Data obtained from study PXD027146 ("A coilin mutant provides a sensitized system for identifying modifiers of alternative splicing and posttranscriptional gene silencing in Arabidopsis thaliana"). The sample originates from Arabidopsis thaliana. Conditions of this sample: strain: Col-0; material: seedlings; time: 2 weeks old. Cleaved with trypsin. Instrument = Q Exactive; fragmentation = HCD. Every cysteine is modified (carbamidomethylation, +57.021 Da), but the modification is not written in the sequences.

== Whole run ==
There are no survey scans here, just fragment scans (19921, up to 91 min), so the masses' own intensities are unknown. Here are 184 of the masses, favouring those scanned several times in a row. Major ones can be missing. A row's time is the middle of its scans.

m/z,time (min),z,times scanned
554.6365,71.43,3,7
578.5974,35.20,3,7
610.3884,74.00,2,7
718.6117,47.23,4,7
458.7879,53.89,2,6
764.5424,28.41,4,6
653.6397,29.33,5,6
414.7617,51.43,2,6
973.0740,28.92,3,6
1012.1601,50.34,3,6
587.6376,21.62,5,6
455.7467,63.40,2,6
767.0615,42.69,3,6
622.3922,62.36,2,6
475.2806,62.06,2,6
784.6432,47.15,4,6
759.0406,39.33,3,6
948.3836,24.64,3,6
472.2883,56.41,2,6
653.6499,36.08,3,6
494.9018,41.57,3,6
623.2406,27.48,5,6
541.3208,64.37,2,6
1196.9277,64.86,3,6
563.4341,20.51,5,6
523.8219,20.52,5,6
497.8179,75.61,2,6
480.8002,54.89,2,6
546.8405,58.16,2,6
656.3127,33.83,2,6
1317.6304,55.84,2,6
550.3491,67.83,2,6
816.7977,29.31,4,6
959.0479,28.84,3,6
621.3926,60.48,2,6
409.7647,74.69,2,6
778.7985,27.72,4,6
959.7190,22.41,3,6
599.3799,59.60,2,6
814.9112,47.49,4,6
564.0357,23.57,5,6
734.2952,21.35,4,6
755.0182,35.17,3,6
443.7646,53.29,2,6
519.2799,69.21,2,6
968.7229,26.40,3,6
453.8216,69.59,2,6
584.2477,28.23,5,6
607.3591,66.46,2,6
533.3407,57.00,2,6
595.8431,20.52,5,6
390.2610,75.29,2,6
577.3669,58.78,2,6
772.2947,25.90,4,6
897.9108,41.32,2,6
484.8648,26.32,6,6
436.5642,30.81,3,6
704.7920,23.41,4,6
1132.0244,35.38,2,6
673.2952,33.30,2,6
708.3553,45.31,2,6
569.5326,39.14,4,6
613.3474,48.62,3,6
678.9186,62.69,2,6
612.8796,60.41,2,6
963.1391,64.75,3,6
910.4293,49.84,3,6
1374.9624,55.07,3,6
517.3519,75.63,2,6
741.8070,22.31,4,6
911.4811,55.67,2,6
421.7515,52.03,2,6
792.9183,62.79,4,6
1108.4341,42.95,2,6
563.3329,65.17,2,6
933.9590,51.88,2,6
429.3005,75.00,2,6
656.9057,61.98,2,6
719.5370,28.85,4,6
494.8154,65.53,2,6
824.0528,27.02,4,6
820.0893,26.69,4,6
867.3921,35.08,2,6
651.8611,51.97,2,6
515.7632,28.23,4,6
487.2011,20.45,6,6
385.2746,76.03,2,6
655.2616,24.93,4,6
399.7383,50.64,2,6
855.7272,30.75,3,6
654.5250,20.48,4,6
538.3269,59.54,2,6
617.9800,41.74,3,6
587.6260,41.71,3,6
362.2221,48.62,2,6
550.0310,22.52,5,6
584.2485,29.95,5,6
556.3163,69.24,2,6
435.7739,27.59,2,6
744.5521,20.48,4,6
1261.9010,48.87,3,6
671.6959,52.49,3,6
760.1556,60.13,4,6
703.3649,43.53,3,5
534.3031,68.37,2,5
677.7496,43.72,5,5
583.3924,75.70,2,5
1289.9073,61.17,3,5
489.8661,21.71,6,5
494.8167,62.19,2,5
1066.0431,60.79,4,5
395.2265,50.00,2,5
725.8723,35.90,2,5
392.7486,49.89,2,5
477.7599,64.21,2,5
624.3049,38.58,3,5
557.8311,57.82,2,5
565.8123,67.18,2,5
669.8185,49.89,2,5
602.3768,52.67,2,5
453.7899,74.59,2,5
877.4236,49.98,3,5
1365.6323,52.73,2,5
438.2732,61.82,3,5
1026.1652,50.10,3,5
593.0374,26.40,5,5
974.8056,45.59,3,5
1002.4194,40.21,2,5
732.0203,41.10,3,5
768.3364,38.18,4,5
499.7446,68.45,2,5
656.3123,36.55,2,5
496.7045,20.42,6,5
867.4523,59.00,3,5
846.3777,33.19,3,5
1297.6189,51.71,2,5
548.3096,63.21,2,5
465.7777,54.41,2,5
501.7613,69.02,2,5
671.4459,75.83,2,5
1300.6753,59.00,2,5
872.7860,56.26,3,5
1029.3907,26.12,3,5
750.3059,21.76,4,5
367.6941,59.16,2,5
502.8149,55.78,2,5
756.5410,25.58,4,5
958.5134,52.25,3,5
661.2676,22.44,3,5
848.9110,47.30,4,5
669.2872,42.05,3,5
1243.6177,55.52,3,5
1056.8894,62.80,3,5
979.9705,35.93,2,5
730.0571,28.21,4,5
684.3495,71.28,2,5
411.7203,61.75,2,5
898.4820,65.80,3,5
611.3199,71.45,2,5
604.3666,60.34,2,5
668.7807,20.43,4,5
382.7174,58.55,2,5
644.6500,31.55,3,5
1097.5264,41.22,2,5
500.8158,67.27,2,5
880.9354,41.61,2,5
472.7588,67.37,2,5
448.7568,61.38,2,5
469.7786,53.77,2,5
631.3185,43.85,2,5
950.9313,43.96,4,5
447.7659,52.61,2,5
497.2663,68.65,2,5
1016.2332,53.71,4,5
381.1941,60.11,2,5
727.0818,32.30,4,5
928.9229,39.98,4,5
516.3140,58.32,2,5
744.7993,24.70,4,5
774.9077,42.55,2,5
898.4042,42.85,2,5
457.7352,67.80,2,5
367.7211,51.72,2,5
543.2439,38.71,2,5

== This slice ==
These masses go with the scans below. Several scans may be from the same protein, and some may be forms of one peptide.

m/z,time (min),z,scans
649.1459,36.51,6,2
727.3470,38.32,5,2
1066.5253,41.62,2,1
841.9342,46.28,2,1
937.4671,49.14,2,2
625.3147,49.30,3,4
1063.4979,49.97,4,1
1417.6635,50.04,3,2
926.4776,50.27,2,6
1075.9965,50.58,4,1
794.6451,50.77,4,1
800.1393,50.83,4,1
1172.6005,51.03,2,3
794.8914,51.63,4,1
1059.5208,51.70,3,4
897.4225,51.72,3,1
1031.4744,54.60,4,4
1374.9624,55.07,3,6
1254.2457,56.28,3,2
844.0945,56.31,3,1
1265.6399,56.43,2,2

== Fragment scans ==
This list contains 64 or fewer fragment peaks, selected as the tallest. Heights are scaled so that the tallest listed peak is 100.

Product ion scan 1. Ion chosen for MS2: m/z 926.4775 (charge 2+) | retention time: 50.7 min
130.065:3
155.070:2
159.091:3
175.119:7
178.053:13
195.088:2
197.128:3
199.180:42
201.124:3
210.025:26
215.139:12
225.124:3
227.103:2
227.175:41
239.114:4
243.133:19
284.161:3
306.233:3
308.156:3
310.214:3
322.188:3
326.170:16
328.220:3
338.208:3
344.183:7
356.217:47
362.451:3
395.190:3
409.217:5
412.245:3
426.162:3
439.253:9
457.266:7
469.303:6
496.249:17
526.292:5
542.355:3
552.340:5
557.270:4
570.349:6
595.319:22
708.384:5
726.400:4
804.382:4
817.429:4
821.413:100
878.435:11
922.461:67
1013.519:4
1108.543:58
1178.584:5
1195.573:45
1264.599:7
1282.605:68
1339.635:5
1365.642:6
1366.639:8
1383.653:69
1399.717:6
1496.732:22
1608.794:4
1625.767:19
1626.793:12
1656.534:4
What it could be: {"LIELTSSWTPEVSSFR": "firm, 99%"}
Source protein: Coilin (COIL, Q8RWK8)
What each peak is:
175.119  y1
322.188  y2
409.217  y3
496.249  y4
595.319  y5
821.413  y7
922.461  y8
1108.543  y9
1195.573  y10
1282.605  y11
1383.653  y12
1496.732  y13
1625.767  y14
227.175  b2
356.217  b3
469.303  b4
570.349  b5
804.382  y7-NH3
1264.599  y11-H2O
1365.642  y12-H2O
1366.639  y12-NH3
338.208  b3-H2O
552.340  b5-H2O
726.400  b7-H2O
1013.519  b9-H2O
199.180  a2
328.220  a3
542.355  a5
197.128  int. LT-H2O
215.139  int. LT
225.124  int. IE-H2O
227.103  int. PE
243.133  int. IE
326.170  int. PEV
344.183  int. ELT
457.266  int. IELT
159.091  Imm-W

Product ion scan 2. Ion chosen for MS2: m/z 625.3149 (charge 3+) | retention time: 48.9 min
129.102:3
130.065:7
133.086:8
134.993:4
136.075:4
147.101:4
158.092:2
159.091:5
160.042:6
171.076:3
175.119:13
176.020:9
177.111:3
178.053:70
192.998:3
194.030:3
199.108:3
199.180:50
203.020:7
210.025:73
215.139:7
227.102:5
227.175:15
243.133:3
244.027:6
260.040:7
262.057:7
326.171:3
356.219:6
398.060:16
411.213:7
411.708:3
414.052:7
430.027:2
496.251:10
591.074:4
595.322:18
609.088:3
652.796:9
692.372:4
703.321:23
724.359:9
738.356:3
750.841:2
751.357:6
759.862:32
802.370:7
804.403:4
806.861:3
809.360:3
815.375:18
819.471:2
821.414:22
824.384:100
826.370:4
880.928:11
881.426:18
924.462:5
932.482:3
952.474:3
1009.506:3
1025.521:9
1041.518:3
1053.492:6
What it could be: not identified

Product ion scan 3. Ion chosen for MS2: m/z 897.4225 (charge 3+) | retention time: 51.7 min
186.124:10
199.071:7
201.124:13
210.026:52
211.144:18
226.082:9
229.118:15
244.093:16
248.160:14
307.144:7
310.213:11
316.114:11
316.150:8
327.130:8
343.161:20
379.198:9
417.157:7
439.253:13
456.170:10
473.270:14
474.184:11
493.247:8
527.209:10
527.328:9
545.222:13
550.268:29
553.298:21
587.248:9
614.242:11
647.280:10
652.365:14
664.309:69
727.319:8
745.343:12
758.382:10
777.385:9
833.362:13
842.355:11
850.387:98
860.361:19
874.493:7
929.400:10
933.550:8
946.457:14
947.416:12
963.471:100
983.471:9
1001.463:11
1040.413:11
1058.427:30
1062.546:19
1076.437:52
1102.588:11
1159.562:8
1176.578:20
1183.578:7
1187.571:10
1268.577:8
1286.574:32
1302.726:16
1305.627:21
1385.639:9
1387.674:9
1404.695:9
What it could be: {"AGTDEASLDSEPLVENVLWNGNMTK": "firm, 98%"}
Source protein: Coilin (COIL, Q8RWK8)
What each peak is:
248.160  y2
379.198  y3
493.247  y4
550.268  y5
664.309  y6
850.387  y7
963.471  y8
1062.546  y9
1176.578  y10
1305.627  y11
1404.695  y12
474.184  b5
545.222  b6
745.343  b8
860.361  b9
1076.437  b11
1286.574  b13
1385.639  b14
647.280  y6-NH3
833.362  y7-NH3
1159.562  y10-NH3
1387.674  y12-NH3
327.130  b4-H2O
456.170  b5-H2O
527.209  b6-H2O
614.242  b7-H2O
727.319  b8-H2O
842.355  b9-H2O
1058.427  b11-H2O
1268.577  b13-H2O
201.124  int. SL
211.144  int. PL
226.082  int. EN-H2O
229.118  int. LD
244.093  int. EN
310.213  int. PLV
316.114  int. DEA
316.150  int. SLD
343.161  int. VEN
417.157  int. NGNM
439.253  int. EPLV
553.298  int. PLVEN
652.365  int. PLVENV

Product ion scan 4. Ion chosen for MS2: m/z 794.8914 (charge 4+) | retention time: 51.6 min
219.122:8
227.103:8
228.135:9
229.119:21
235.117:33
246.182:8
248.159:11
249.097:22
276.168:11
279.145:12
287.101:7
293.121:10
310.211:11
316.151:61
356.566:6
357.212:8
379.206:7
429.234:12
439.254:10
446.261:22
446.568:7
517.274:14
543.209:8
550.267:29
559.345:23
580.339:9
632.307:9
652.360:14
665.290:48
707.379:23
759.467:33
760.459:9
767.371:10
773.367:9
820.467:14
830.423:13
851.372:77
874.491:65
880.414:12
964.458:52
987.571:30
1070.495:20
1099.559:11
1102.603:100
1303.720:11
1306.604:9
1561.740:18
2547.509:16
Against scan 3, this peptide measures about 486.29 Da heavier. Recurring here: that scan's y2, y3 and y5.
What it could be: {"FKPLAGTDEASLDSEPLVENVLWN[Deamidated]GNMTK": "good, 90%"}
Source protein: Coilin (COIL, Q8RWK8)
What each peak is:
248.159  y2
379.206  y3
550.267  y5
665.290  y6
851.372  y7
964.458  y8
1306.604  y11
276.168  b2
1561.740  b15
1099.559  b11-H2O
287.101  int. N[Deamidated]GN
310.211  int. PLV
316.151  int. SLD
439.254  int. EPLV

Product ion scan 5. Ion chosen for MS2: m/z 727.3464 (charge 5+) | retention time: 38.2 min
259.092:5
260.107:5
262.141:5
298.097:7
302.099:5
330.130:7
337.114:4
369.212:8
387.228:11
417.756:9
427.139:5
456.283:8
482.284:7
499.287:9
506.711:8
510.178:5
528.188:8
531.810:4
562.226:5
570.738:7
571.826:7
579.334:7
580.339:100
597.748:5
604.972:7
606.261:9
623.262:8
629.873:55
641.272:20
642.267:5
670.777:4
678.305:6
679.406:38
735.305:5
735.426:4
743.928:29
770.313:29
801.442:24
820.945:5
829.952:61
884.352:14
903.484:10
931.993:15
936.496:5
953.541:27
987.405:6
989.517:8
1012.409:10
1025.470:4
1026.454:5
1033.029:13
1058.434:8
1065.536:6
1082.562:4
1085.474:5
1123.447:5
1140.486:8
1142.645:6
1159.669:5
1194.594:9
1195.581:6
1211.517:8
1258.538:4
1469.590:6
What it could be: {"HCETLENQQAEEVSDGFGDEVVPVEVRPGHIR": "firm, 99%"}
Source protein: Coilin (COIL, Q8RWK8)
What each peak is:
482.284  y4
579.334  y5
735.426  y6
417.756  y7^2
531.810  y9^2
1159.669  y10
580.339  y10^2
387.228  y10^3
629.873  y11^2
679.406  y12^2
743.928  y13^2
801.442  y14^2
829.952  y15^2
903.484  y16^2
931.993  y17^2
989.517  y18^2
1033.029  y19^2
1082.562  y20^2
298.097  b2
427.139  b3
528.188  b4
641.272  b5
770.313  b6
884.352  b7
1012.409  b8
506.711  b8^2
1140.486  b9
570.738  b9^2
1211.517  b10
606.261  b10^2
670.777  b11^2
1469.590  b12
735.305  b12^2
1142.645  y10-NH3
571.826  y10-NH3^2
820.945  y15-H2O^2
510.178  b4-H2O
623.262  b5-H2O
1123.447  b9-NH3
562.226  b9-NH3^2
597.748  b10-NH3^2
259.092  int. EE
302.099  int. GDE
330.130  int. AEE

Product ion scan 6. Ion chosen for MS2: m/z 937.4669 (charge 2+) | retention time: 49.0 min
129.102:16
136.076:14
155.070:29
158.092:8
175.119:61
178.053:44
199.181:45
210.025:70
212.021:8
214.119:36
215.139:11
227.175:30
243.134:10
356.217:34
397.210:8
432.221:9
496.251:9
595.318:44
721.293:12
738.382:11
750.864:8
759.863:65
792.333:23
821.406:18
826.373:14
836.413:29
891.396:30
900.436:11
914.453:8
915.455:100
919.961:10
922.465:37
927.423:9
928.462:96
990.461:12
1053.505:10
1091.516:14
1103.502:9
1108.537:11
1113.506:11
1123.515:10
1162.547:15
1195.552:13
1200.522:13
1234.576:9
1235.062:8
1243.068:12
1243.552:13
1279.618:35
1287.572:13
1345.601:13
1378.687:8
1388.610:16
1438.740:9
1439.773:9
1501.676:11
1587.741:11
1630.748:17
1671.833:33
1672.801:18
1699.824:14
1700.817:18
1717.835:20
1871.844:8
What it could be: unassigned

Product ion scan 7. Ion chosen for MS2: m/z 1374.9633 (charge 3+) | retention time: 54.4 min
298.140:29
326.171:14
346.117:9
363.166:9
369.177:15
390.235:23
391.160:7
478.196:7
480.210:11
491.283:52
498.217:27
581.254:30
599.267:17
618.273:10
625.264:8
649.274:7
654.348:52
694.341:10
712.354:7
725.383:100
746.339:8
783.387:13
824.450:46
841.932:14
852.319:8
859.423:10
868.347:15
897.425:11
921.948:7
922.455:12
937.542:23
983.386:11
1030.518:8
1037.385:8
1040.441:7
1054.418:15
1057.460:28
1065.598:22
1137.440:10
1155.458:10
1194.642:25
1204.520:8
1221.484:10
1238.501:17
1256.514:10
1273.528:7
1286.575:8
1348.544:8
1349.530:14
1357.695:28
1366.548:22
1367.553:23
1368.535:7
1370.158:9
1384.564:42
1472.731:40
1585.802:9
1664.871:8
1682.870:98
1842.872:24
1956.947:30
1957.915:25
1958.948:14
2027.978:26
What it could be: {"YAQDFNEDATTQPAEAETLANCPIDYEQLVAYTGSVK": "firm, 99%"}
Source protein: Coilin (COIL, Q8RWK8)
What each peak is:
390.235  y4
491.283  y5
654.348  y6
725.383  y7
824.450  y8
937.542  y9
1065.598  y10
1194.642  y11
1357.695  y12
1472.731  y13
1585.802  y14
1682.870  y15
841.932  y15^2
1842.872  y16
921.948  y16^2
1956.947  y17
2027.978  y18
1370.158  y25^2
363.166  b3
478.196  b4
625.264  b5
868.347  b7
983.386  b8
1054.418  b9
1155.458  b10
1256.514  b11
1384.564  b12
1664.871  y15-H2O
1037.385  b9-NH3
1137.440  b10-H2O
1238.501  b11-H2O
1366.548  b12-H2O
1367.553  b12-NH3
298.140  int. PAE
326.171  int. PID
346.117  int. ANC
369.177  int. PAEA
391.160  int. QDF
498.217  int. PAEAE
599.267  int. PAEAET
746.339  int. PIDYEQ
922.455  y16^2 M+1

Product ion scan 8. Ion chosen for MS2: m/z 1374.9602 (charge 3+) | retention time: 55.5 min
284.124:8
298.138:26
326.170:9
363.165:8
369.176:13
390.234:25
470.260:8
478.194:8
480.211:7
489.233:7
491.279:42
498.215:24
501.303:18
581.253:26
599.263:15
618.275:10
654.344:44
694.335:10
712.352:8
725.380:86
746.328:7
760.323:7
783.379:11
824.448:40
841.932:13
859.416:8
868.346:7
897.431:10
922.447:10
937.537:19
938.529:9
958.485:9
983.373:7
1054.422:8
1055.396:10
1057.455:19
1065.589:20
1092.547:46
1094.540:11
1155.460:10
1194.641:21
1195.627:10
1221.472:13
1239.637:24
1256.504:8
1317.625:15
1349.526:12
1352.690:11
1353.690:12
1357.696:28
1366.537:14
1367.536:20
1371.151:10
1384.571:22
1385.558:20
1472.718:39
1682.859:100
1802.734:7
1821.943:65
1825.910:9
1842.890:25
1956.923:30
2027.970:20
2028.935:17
The same precursor as scan 7. The peaks in common include scan 7's y11, y12, y13, y15, y15^2, y16, y17 and y18.
What it could be: {"YAQDFNEDATTQPAEAETLANCPIDYEQLVAYTGSVK": "firm, 99%"}
Source protein: Coilin (COIL, Q8RWK8)
What each peak is:
390.234  y4
491.279  y5
654.344  y6
725.380  y7
824.448  y8
937.537  y9
1065.589  y10
1194.641  y11
1357.696  y12
1472.718  y13
1682.859  y15
841.932  y15^2
1842.890  y16
1956.923  y17
2027.970  y18
363.165  b3
478.194  b4
868.346  b7
983.373  b8
1155.460  b10
1256.504  b11
1384.571  b12
1366.537  b12-H2O
1367.536  b12-NH3
298.138  int. PAE
326.170  int. PID
369.176  int. PAEA
470.260  int. EQLV
489.233  int. PIDY
498.215  int. PAEAE
599.263  int. PAEAET
618.275  int. PIDYE
746.328  int. PIDYEQ

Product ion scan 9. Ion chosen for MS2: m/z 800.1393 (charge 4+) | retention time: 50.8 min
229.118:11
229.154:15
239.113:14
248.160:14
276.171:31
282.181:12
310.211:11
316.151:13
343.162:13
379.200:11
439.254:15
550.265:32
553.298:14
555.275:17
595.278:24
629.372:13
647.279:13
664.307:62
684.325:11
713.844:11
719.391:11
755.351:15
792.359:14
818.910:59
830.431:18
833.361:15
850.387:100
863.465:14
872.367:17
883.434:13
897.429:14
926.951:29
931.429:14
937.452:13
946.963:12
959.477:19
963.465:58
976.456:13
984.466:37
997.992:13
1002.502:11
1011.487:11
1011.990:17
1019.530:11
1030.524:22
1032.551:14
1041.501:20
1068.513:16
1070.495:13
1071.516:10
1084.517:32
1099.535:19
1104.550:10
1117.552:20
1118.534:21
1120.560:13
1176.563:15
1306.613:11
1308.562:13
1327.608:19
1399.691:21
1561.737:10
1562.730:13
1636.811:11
Against scan 4, this peptide measures about 20.99 Da heavier. Shared peaks include that scan's b2, b15, y2, y3 and y5. Shifted by that mass: that scan's y11 to 1327.608.
What it could be: {"FKPLAGTDEASLDSEPLVENVLWNGNMTK with a sodium ion in place of a proton (+21.982 Da) (unlocalised)": "good, 90%"}
Source protein: Coilin (COIL, Q8RWK8)
What each peak is:
248.160  y2
379.200  y3
550.265  y5
664.307  y6
850.387  y7
963.465  y8
1327.608  y11
713.844  y12^2
1636.811  y14
818.910  y14^2
883.434  y15^2
926.951  y16^2
984.466  y17^2
1084.517  y19^2
276.171  b2
830.431  b8
959.477  b9
1030.524  b10
1117.552  b11
1561.737  b15
1011.487  b19^2
1068.513  b20^2
647.279  y6-NH3
833.361  y7-NH3
1099.535  b11-H2O
229.118  int. LD
282.181  int. PLA
310.211  int. PLV
316.151  int. SLD
439.254  int. EPLV
555.275  int. PLAGTD
1011.990  b19^2 M+1
1562.730  b15 M+1

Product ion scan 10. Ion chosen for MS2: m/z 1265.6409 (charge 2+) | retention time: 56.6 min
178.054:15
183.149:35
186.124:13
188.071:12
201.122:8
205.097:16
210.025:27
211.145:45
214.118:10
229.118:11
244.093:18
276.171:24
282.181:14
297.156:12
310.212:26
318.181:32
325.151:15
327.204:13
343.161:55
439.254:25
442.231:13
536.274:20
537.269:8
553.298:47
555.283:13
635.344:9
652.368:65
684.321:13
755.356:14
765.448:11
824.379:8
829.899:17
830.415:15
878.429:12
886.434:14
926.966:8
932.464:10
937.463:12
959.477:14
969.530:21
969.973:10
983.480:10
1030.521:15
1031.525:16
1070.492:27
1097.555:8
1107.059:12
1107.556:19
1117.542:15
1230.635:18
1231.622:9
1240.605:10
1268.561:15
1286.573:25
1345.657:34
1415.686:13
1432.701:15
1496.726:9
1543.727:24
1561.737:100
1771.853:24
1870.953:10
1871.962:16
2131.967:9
Compared with scan 4, this peptide measures about 646.27 Da lighter. The peaks in common include that scan's b2 and b15. Shifted by that mass: that scan's y7 to 205.097 (y1 here), y8 to 318.181 (y2 here).
What it could be: {"FKPLAGTDEASLDSEPLVENVLW": "firm, 99%"}
Source protein: Coilin (COIL, Q8RWK8)
What each peak is:
205.097  y1
318.181  y2
969.530  y8
276.171  b2
959.477  b9
1030.521  b10
1117.542  b11
1230.635  b12
1345.657  b13
1432.701  b14
1561.737  b15
829.899  b16^2
1771.853  b17
886.434  b17^2
1870.953  b18
1107.059  b21^2
1415.686  b14-NH3
1543.727  b15-H2O
926.966  b18-H2O^2
282.181  int. PLA
310.212  int. PLV
325.151  int. VEN-H2O
327.204  int. NVL
343.161  int. VEN
439.254  int. EPLV
442.231  int. VENV
553.298  int. PLVEN
652.368  int. PLVENV
1031.525  b10 M+1
1107.556  b21^2 M+1
1871.962  b18 M+1

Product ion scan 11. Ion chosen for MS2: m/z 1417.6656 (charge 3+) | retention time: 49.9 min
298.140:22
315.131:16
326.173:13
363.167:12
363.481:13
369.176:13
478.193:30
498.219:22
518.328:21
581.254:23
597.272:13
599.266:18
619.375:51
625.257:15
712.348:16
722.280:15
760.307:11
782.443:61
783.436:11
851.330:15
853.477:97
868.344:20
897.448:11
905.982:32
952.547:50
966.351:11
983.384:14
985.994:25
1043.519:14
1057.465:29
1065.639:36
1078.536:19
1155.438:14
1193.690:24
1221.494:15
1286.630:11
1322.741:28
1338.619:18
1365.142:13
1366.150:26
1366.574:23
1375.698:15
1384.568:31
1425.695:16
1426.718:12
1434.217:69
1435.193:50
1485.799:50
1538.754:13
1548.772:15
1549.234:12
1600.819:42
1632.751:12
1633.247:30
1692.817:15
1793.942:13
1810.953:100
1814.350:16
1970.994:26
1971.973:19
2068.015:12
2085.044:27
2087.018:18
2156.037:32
Against scan 7, this peptide measures about 128.11 Da heavier. The peaks in common include scan 7's b3, b4, b5, b7, b8, b10 and b12. Shifted by that mass: that scan's y5 to 619.375 (y6 here), y6 to 782.443 (y7 here), y7 to 853.477 (y8 here), y8 to 952.547 (y9 here), y9 to 1065.639 (y10 here).
What it could be: {"YAQDFNEDATTQPAEAETLANCPIDYEQLVAYTGSVKK": "firm, 99%"}
Source protein: Coilin (COIL, Q8RWK8)
What each peak is:
518.328  y5
619.375  y6
782.443  y7
853.477  y8
952.547  y9
1065.639  y10
1193.690  y11
1322.741  y12
1485.799  y13
1600.819  y14
1810.953  y16
905.982  y16^2
1970.994  y17
985.994  y17^2
2085.044  y18
2156.037  y19
1078.536  y19^2
1434.217  y26^2
1548.772  y28^2
363.167  b3
478.193  b4
625.257  b5
868.344  b7
983.384  b8
1155.438  b10
1384.568  b12
1793.942  y16-NH3
2068.015  y18-NH3
1425.695  y26-NH3^2
722.280  b6-NH3
851.330  b7-NH3
966.351  b8-NH3
1366.574  b12-H2O
597.272  a5
298.140  int. PAE
315.131  int. AQD
326.173  int. PID
369.176  int. PAEA
498.219  int. PAEAE
599.266  int. PAEAET

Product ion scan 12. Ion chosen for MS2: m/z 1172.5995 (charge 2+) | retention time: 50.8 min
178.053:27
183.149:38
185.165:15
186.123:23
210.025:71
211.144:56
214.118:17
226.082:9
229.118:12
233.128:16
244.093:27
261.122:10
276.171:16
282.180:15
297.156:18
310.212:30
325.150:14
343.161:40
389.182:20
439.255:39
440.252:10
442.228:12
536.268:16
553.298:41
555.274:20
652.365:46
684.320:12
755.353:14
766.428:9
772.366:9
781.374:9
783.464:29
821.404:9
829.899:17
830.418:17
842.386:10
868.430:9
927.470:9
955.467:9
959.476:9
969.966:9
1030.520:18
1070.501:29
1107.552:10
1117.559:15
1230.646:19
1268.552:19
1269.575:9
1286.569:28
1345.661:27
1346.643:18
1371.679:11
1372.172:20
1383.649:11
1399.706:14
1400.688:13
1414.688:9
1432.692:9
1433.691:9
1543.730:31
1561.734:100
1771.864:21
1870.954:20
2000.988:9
Compared with scan 10, the neutral mass is about 186.08 Da lighter. Shared peaks include scan 10's b11, b12, b13, b14, b15, b16^2, b17 and b18. Shifted by that mass: that scan's y8 to 783.464 (y7 here).
What it could be: {"FKPLAGTDEASLDSEPLVENVL": "firm, 99%"}
Source protein: Coilin (COIL, Q8RWK8)
What each peak is:
783.464  y7
276.171  b2
959.476  b9
1030.520  b10
1117.559  b11
1230.646  b12
1345.661  b13
1432.692  b14
1561.734  b15
781.374  b15^2
829.899  b16^2
1771.864  b17
1870.954  b18
766.428  y7-NH3
1414.688  b14-H2O
1543.730  b15-H2O
772.366  b15-H2O^2
927.470  b18-NH3^2
282.180  int. PLA
310.212  int. PLV
325.150  int. VEN-H2O
343.161  int. VEN
439.255  int. EPLV
440.252  int. PLAGT
442.228  int. VENV
553.298  int. PLVEN
555.274  int. PLAGTD
652.365  int. PLVENV
1433.691  b14 M+1

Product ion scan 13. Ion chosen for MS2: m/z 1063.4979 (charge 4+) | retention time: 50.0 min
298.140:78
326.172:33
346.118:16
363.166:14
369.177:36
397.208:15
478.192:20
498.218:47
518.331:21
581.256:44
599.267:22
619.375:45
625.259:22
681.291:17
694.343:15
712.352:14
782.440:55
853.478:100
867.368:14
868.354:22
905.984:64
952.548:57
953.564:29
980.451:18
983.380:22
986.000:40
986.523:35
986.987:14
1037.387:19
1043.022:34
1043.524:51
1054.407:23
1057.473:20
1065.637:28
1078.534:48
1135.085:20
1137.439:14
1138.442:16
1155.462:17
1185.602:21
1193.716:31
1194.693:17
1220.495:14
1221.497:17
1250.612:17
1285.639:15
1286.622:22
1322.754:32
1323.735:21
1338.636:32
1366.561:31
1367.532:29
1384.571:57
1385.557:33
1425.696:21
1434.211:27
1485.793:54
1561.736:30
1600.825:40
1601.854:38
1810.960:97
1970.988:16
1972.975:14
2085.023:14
The same neutral mass as scan 11, at another charge and at about the same time. Shared peaks include that scan's y14, y16, y16^2, y17, y17^2, y18, y19^2 and y26^2.
What it could be: {"YAQDFNEDATTQPAEAETLANCPIDYEQLVAYTGSVKK": "firm, 99%"}
Source protein: Coilin (COIL, Q8RWK8)
What each peak is:
518.331  y5
619.375  y6
782.440  y7
853.478  y8
952.548  y9
1065.637  y10
1485.793  y13
1600.825  y14
1810.960  y16
905.984  y16^2
1970.988  y17
986.000  y17^2
2085.023  y18
1043.022  y18^2
1078.534  y19^2
1135.085  y20^2
1185.602  y21^2
1285.639  y23^2
1434.211  y26^2
363.166  b3
478.192  b4
625.259  b5
868.354  b7
983.380  b8
1054.407  b9
1155.462  b10
1384.571  b12
1425.696  y26-NH3^2
1037.387  b9-NH3
1137.439  b10-H2O
1138.442  b10-NH3
1366.561  b12-H2O
1367.532  b12-NH3
298.140  int. PAE
326.172  int. PID
346.118  int. ANC
369.177  int. PAEA
498.218  int. PAEAE
599.267  int. PAEAET
1043.524  y18^2 M+1

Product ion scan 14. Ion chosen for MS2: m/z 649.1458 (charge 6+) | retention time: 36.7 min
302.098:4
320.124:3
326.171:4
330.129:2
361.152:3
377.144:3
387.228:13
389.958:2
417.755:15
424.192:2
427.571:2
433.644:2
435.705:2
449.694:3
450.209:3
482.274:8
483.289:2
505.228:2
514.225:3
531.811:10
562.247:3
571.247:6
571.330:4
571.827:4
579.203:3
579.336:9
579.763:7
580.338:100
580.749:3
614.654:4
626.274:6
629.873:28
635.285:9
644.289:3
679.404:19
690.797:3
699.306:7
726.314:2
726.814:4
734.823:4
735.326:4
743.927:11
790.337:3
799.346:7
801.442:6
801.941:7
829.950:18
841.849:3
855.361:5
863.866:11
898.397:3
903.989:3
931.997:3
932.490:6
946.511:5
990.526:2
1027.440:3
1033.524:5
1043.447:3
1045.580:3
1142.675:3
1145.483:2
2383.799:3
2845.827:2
Against scan 5, the neutral mass is about 257.14 Da heavier. Shared peaks include that scan's y10^2, y10^3, y11^2, y12^2, y13^2, y14^2, y15^2 and y17^2. Shifted by that mass, divided by the ion's charge: scan 5's b5 to 898.397 (b7 here), b6 to 1027.440 (b8 here), b8^2 to 635.285 (b10^2 here), b9^2 to 699.306 (b11^2 here), b10^2 to 734.823 (b12^2 here).
What it could be: {"EKHCETLENQQAEEVSDGFGDEVVPVEVRPGHIR": "firm, 99%"}
Source protein: Coilin (COIL, Q8RWK8)
What each peak is:
482.274  y4
579.336  y5
417.755  y7^2
531.811  y9^2
580.338  y10^2
387.228  y10^3
629.873  y11^2
679.404  y12^2
743.927  y13^2
801.442  y14^2
829.950  y15^2
931.997  y17^2
898.397  b7
1027.440  b8
514.225  b8^2
571.247  b9^2
635.285  b10^2
699.306  b11^2
734.823  b12^2
799.346  b13^2
863.866  b14^2
946.511  y8-NH3
1045.580  y9-NH3
571.330  y10-H2O^2
571.827  y10-NH3^2
505.228  b8-H2O^2
562.247  b9-H2O^2
626.274  b10-H2O^2
690.797  b11-NH3^2
726.314  b12-NH3^2
790.337  b13-H2O^2
855.361  b14-NH3^2
302.098  int. GDE
320.124  int. DGF
326.171  int. PVE
330.129  int. AEE
377.144  int. DGFG
726.814  b12-NH3^2 M+1
735.326  b12^2 M+1
801.941  y14^2 M+1

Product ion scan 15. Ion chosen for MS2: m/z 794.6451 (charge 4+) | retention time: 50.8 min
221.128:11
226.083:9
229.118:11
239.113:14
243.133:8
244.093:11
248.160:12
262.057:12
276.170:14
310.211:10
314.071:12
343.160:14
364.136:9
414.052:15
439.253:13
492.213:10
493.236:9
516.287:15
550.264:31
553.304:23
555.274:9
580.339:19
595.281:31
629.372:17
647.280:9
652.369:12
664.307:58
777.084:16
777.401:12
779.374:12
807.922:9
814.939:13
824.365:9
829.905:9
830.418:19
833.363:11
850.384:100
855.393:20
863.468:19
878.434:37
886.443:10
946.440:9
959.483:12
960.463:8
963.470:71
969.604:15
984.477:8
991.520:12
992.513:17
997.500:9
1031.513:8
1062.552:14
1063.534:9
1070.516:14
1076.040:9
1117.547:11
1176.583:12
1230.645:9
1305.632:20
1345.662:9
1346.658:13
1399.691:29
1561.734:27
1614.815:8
Compared with scan 4, the neutral mass is about 0.99 Da lighter. The peaks in common include scan 4's b2, b15, y2 and y5. Moved by the same mass: that scan's y6 to 664.307, y7 to 850.384, y8 to 963.470, y11 to 1305.632.
What it could be: {"FKPLAGTDEASLDSEPLVENVLWNGNMTK": "firm, 99%"}
Source protein: Coilin (COIL, Q8RWK8)
What each peak is:
248.160  y2
493.236  y4
550.264  y5
664.307  y6
850.384  y7
963.470  y8
1062.552  y9
1176.583  y10
1305.632  y11
1614.815  y14
807.922  y14^2
276.170  b2
959.483  b9
1117.547  b11
1230.645  b12
1345.662  b13
1561.734  b15
829.905  b16^2
886.443  b17^2
647.280  y6-NH3
833.363  y7-NH3
946.440  y8-NH3
226.083  int. EN-H2O
229.118  int. LD
244.093  int. EN
310.211  int. PLV
343.160  int. VEN
439.253  int. EPLV
555.274  int. PLAGTD
652.369  int. PLVENV
1346.658  b13 M+1

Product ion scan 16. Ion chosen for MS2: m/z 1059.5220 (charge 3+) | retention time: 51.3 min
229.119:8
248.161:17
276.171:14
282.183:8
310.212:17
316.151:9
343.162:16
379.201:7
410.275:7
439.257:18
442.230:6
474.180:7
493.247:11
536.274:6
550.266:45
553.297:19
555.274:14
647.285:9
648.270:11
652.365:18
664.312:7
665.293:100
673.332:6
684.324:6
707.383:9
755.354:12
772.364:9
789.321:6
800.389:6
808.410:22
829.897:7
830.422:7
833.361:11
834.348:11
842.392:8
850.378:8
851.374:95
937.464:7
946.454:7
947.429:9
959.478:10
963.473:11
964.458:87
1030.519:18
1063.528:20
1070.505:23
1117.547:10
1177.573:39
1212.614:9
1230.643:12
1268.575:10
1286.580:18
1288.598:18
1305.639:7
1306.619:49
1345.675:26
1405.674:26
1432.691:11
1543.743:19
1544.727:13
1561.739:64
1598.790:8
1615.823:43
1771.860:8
The same neutral mass as scan 4, in a different charge state and at about the same time. The peaks in common include that scan's b15, y2, y3, y5, y6, y7, y8 and y11.
What it could be: {"FKPLAGTDEASLDSEPLVENVLWN[Deamidated]GNMTK": "firm, 99%"}
Source protein: Coilin (COIL, Q8RWK8)
What each peak is:
248.161  y2
379.201  y3
493.247  y4
550.266  y5
665.293  y6
851.374  y7
964.458  y8
1063.528  y9
1177.573  y10
1306.619  y11
1405.674  y12
1615.823  y14
808.410  y14^2
276.171  b2
959.478  b9
1030.519  b10
1117.547  b11
1230.643  b12
1345.675  b13
673.332  b13^2
1432.691  b14
1561.739  b15
829.897  b16^2
1771.860  b17
647.285  y6-H2O
648.270  y6-NH3
833.361  y7-H2O
834.348  y7-NH3
946.454  y8-H2O
947.429  y8-NH3
1288.598  y11-H2O
1598.790  y14-NH3
1212.614  b12-H2O
1543.743  b15-H2O
1544.727  b15-NH3
772.364  b15-H2O^2
1305.639  b24-NH3^2
229.119  int. LD
282.183  int. PLA
310.212  int. PLV
316.151  int. SLD
343.162  int. VEN
410.275  int. KPLA
439.257  int. EPLV
442.230  int. VENV
553.297  int. PLVEN
555.274  int. PLAGTD
652.365  int. PLVENV

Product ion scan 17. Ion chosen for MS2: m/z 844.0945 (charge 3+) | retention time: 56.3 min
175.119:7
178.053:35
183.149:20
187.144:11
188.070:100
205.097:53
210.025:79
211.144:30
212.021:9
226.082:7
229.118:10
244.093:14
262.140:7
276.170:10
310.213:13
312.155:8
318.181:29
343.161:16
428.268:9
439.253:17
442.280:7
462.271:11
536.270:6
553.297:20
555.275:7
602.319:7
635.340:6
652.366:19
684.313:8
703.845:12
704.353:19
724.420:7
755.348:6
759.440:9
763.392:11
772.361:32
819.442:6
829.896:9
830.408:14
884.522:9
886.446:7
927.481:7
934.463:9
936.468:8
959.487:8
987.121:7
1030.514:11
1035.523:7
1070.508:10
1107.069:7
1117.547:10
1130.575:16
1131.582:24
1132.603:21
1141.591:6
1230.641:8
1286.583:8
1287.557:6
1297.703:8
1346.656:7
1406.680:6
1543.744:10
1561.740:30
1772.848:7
Same neutral mass as scan 10, at another charge and at about the same time. Shared peaks include scan 10's b11, b12, b15, b16^2, b17^2, b21^2, y1 and y2.
What it could be: {"FKPLAGTDEASLDSEPLVENVLW": "good, 90%"}
Source protein: Coilin (COIL, Q8RWK8)
What each peak is:
205.097  y1
318.181  y2
276.170  b2
959.487  b9
1030.514  b10
1117.547  b11
1230.641  b12
1561.740  b15
829.896  b16^2
886.446  b17^2
1107.069  b21^2
1543.744  b15-H2O
772.361  b15-H2O^2
927.481  b18-NH3^2
310.213  int. PLV
343.161  int. VEN
439.253  int. EPLV
553.297  int. PLVEN
555.275  int. PLAGTD
652.366  int. PLVENV

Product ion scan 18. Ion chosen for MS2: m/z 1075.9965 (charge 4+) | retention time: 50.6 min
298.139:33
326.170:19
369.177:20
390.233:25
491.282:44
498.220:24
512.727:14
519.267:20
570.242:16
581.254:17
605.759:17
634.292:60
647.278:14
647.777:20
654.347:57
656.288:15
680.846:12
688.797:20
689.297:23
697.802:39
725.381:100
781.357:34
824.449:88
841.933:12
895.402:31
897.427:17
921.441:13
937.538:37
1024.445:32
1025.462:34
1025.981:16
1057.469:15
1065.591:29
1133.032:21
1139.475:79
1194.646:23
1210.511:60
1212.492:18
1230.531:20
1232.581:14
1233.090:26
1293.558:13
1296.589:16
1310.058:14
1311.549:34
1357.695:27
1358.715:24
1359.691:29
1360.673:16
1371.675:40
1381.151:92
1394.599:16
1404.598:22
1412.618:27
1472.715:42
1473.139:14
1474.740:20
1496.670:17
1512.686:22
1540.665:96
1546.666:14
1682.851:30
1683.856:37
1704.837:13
Relative to scan 7, this peptide measures about 178.09 Da heavier. Recurring here: that scan's y8, y9, y10, y11, y12, y13, y15 and y15^2.
What it could be: {"RYAQDFNEDATTQPAEAETLANCPIDYEQLVAYTGSVK + a sodium ion in place of a proton (+21.982 Da) (site open)": "good, 90%"}
Source protein: Coilin (COIL, Q8RWK8)
What each peak is:
390.233  y4
491.282  y5
654.347  y6
725.381  y7
824.449  y8
937.538  y9
1065.591  y10
1194.646  y11
1357.695  y12
1472.715  y13
1682.851  y15
841.933  y15^2
1232.581  y22^2
1381.151  y25^2
519.267  b4
634.292  b5
781.357  b6
895.402  b7
1024.445  b8
512.727  b8^2
1139.475  b9
570.242  b9^2
1210.511  b10
605.759  b10^2
1311.549  b11
656.288  b11^2
1412.618  b12
1540.665  b13
1310.058  b23^2
1293.558  b11-H2O
647.278  b11-H2O^2
647.777  b11-NH3^2
1394.599  b12-H2O
697.802  b12-H2O^2
298.139  int. PAE
326.170  int. PID
369.177  int. PAEA
1233.090  y22^2 M+1
1683.856  y15 M+1

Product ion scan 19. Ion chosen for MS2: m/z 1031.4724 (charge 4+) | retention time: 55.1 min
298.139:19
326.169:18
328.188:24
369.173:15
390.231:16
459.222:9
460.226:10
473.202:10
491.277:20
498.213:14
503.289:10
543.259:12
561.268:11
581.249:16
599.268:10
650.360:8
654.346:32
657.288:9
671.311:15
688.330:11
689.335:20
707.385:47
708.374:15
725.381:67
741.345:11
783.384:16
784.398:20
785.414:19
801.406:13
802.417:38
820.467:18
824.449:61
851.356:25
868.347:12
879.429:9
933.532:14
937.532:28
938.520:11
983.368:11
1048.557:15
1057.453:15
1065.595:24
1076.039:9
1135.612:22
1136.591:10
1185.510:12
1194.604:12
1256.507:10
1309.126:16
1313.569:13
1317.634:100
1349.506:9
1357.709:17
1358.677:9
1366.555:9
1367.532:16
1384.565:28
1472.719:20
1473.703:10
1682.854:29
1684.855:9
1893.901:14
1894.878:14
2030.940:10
Same neutral mass as scan 8, in a different charge state and at about the same time. Shared peaks include scan 8's y6, y7, y8, y9, y10, y12, y13 and y15.
What it could be: {"YAQDFNEDATTQPAEAETLANCPIDYEQLVAYTGSVK": "good, 90%"}
Source protein: Coilin (COIL, Q8RWK8)
What each peak is:
390.231  y4
491.277  y5
654.346  y6
725.381  y7
824.449  y8
937.532  y9
1065.595  y10
1357.709  y12
1472.719  y13
1682.854  y15
868.347  b7
983.368  b8
1256.507  b11
1384.565  b12
1048.557  y10-NH3
784.398  y14-H2O^2
1366.555  b12-H2O
1367.532  b12-NH3
298.139  int. PAE
326.169  int. PID
369.173  int. PAEA
599.268  int. PAEAET

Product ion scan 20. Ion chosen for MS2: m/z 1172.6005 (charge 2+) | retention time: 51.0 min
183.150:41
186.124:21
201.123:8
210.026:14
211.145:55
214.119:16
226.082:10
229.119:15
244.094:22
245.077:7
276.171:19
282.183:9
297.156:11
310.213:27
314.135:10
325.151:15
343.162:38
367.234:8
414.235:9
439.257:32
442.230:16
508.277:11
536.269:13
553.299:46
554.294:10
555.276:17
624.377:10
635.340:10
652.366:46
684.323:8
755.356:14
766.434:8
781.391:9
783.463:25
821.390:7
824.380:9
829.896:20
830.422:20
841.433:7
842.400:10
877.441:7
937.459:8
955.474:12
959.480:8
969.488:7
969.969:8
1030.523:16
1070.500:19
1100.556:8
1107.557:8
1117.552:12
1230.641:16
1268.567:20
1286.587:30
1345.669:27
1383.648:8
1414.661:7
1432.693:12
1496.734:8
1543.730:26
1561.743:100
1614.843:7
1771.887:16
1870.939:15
The same precursor as scan 12 and at about the same time. Shared peaks include scan 12's b12, b13, b14, b15, b16^2, b17, b18 and y7.
What it could be: {"FKPLAGTDEASLDSEPLVENVL": "firm, 99%"}
Source protein: Coilin (COIL, Q8RWK8)
What each peak is:
783.463  y7
276.171  b2
959.480  b9
1030.523  b10
1117.552  b11
1230.641  b12
1345.669  b13
1432.693  b14
1561.743  b15
829.896  b16^2
1771.887  b17
1870.939  b18
766.434  y7-NH3
1496.734  y14-H2O
1543.730  b15-H2O
821.390  b16-NH3^2
877.441  b17-H2O^2
282.183  int. PLA
310.213  int. PLV
314.135  int. SEP
325.151  int. VEN-H2O
343.162  int. VEN
439.257  int. EPLV
442.230  int. VENV
553.299  int. PLVEN
555.276  int. PLAGTD
652.366  int. PLVENV

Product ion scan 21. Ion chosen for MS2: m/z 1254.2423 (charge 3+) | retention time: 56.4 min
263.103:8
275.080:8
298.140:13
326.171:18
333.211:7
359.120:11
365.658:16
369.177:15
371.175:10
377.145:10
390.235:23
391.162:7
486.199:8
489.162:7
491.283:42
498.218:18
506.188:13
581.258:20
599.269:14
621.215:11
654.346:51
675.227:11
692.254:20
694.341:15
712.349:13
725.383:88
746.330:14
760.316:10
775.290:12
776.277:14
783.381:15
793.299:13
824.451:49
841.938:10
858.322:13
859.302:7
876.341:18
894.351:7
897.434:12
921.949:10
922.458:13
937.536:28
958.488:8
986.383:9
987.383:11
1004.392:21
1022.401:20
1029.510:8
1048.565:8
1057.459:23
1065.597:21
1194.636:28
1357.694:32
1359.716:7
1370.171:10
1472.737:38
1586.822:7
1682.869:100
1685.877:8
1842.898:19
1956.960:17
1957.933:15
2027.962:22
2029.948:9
Against scan 8, the neutral mass is about 362.15 Da lighter. The peaks in common include scan 8's y11, y12, y13, y15, y15^2, y16, y17 and y18. Shifted by that mass: scan 8's b7 to 506.188 (b4 here), b8 to 621.215 (b5 here), b10 to 793.299 (b7 here), b11 to 894.351 (b8 here), b12 to 1022.401 (b9 here).
What it could be: {"DFNEDATTQPAEAETLANCPIDYEQLVAYTGSVK": "firm, 99%"}
Source protein: Coilin (COIL, Q8RWK8)
What each peak is:
333.211  y3
390.235  y4
491.283  y5
654.346  y6
725.383  y7
824.451  y8
937.536  y9
1065.597  y10
1194.636  y11
1357.694  y12
1472.737  y13
1682.869  y15
841.938  y15^2
1842.898  y16
921.949  y16^2
1956.960  y17
2027.962  y18
1370.171  y25^2
263.103  b2
377.145  b3
506.188  b4
621.215  b5
692.254  b6
793.299  b7
894.351  b8
1022.401  b9
1048.565  y10-NH3
489.162  b4-NH3
675.227  b6-NH3
775.290  b7-H2O
776.277  b7-NH3
876.341  b8-H2O
1004.392  b9-H2O
275.080  int. NC
298.140  int. PAE
326.171  int. PID
359.120  int. NED
369.177  int. PAEA
371.175  int. CPI
391.162  int. FNE
486.199  int. CPID
498.218  int. PAEAE
599.269  int. PAEAET
746.330  int. PIDYEQ
922.458  y16^2 M+1

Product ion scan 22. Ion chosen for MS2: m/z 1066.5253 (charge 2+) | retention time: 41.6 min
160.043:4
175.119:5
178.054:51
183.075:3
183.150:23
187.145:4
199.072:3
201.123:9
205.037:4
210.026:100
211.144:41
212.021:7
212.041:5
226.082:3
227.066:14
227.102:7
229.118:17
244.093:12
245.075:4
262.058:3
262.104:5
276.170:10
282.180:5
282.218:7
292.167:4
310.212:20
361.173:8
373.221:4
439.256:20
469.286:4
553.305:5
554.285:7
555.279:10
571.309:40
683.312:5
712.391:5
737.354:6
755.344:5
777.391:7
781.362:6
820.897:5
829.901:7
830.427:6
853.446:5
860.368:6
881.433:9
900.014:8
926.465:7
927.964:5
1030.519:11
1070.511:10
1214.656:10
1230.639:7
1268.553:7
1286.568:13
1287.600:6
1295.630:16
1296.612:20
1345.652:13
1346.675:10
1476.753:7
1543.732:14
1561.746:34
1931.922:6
Compared with scan 12, this peptide measures about 212.15 Da lighter. Shared peaks include scan 12's b2, b10, b12, b13, b15, b15^2 and b16^2. Moved by the same mass: scan 12's y7 to 571.309 (y5 here).
What it could be: {"FKPLAGTDEASLDSEPLVEN": "firm, 99%"}
Source protein: Coilin (COIL, Q8RWK8)
What each peak is:
262.104  y2
361.173  y3
571.309  y5
276.170  b2
373.221  b3
830.427  b8
1030.519  b10
1230.639  b12
1345.652  b13
1561.746  b15
781.362  b15^2
829.901  b16^2
244.093  y2-H2O
245.075  y2-NH3
553.305  y5-H2O
554.285  y5-NH3
683.312  y6-NH3
469.286  b4-NH3
1543.732  b15-H2O
820.897  b16-H2O^2
282.180  int. PLA
310.212  int. PLV
439.256  int. EPLV
555.279  int. PLAGTD

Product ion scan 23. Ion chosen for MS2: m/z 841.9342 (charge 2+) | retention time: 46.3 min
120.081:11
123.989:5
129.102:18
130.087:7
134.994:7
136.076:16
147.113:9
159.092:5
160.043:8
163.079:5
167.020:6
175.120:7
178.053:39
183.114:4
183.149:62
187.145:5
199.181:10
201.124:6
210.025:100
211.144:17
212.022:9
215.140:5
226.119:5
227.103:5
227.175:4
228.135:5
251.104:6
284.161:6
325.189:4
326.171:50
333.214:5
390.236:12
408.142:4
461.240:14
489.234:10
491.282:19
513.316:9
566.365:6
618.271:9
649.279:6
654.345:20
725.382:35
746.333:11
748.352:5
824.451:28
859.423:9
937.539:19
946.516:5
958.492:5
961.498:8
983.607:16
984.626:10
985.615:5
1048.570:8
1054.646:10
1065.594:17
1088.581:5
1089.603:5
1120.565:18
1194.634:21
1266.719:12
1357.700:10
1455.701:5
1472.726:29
Against scan 21, the neutral mass is about 2077.85 Da lighter. The peaks in common include that scan's y6, y7, y8, y9, y10, y11, y12 and y13.
What it could be: {"PIDYEQLVAYTGSVK": "firm, 99%"}
Source protein: Coilin (COIL, Q8RWK8)
What each peak is:
147.113  y1
333.214  y3
390.236  y4
491.282  y5
654.345  y6
725.382  y7
824.451  y8
937.539  y9
1065.594  y10
1194.634  y11
1357.700  y12
1472.726  y13
211.144  b2
326.171  b3
489.234  b4
618.271  b5
746.333  b6
859.423  b7
958.492  b8
129.102  y1-H2O
130.087  y1-NH3
1048.570  y10-NH3
1455.701  y13-NH3
183.149  a2
461.240  a4
408.142  int. DYE
136.076  Imm-Y

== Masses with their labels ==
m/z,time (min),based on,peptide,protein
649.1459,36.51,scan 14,EKHCETLENQQAEEVSDGFGDEVVPVEVRPGHIR,COIL
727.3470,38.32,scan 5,HCETLENQQAEEVSDGFGDEVVPVEVRPGHIR,COIL
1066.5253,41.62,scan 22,FKPLAGTDEASLDSEPLVEN,COIL
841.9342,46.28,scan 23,PIDYEQLVAYTGSVK,COIL
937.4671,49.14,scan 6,unknown,-
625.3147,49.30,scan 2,unknown,-
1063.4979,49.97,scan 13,YAQDFNEDATTQPAEAETLANCPIDYEQLVAYTGSVKK,COIL
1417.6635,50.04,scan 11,YAQDFNEDATTQPAEAETLANCPIDYEQLVAYTGSVKK,COIL
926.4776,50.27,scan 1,LIELTSSWTPEVSSFR,COIL
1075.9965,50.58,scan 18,RYAQDFNEDATTQPAEAETLANCPIDYEQLVAYTGSVK with a sodium ion in place of a proton (+21.982 Da) (unlocalised),COIL
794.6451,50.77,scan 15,FKPLAGTDEASLDSEPLVENVLWNGNMTK,COIL
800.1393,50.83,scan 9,FKPLAGTDEASLDSEPLVENVLWNGNMTK with a sodium ion in place of a proton (+21.982 Da); the site is not settled,COIL
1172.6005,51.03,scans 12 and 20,FKPLAGTDEASLDSEPLVENVL,COIL
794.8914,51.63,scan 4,FKPLAGTDEASLDSEPLVENVLWN[Deamidated]GNMTK,COIL
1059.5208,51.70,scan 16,FKPLAGTDEASLDSEPLVENVLWN[Deamidated]GNMTK,COIL
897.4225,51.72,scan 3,AGTDEASLDSEPLVENVLWNGNMTK,COIL
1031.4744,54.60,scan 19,YAQDFNEDATTQPAEAETLANCPIDYEQLVAYTGSVK,COIL
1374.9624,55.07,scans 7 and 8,YAQDFNEDATTQPAEAETLANCPIDYEQLVAYTGSVK,COIL
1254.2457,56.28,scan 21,DFNEDATTQPAEAETLANCPIDYEQLVAYTGSVK,COIL
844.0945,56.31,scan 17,FKPLAGTDEASLDSEPLVENVLW,COIL
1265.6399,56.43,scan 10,FKPLAGTDEASLDSEPLVENVLW,COIL

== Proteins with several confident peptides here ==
- Scans 1, 3, 4, 5, 7, 8, 9, 10, 11, 12, 13, 14, 15, 16, 17, 18, 19, 20, 21, 22 and 23: 13 peptides of Coilin (COIL, Q8RWK8). These scans cover residues 306-368, 384-422 and 430-445 of its 608 residues.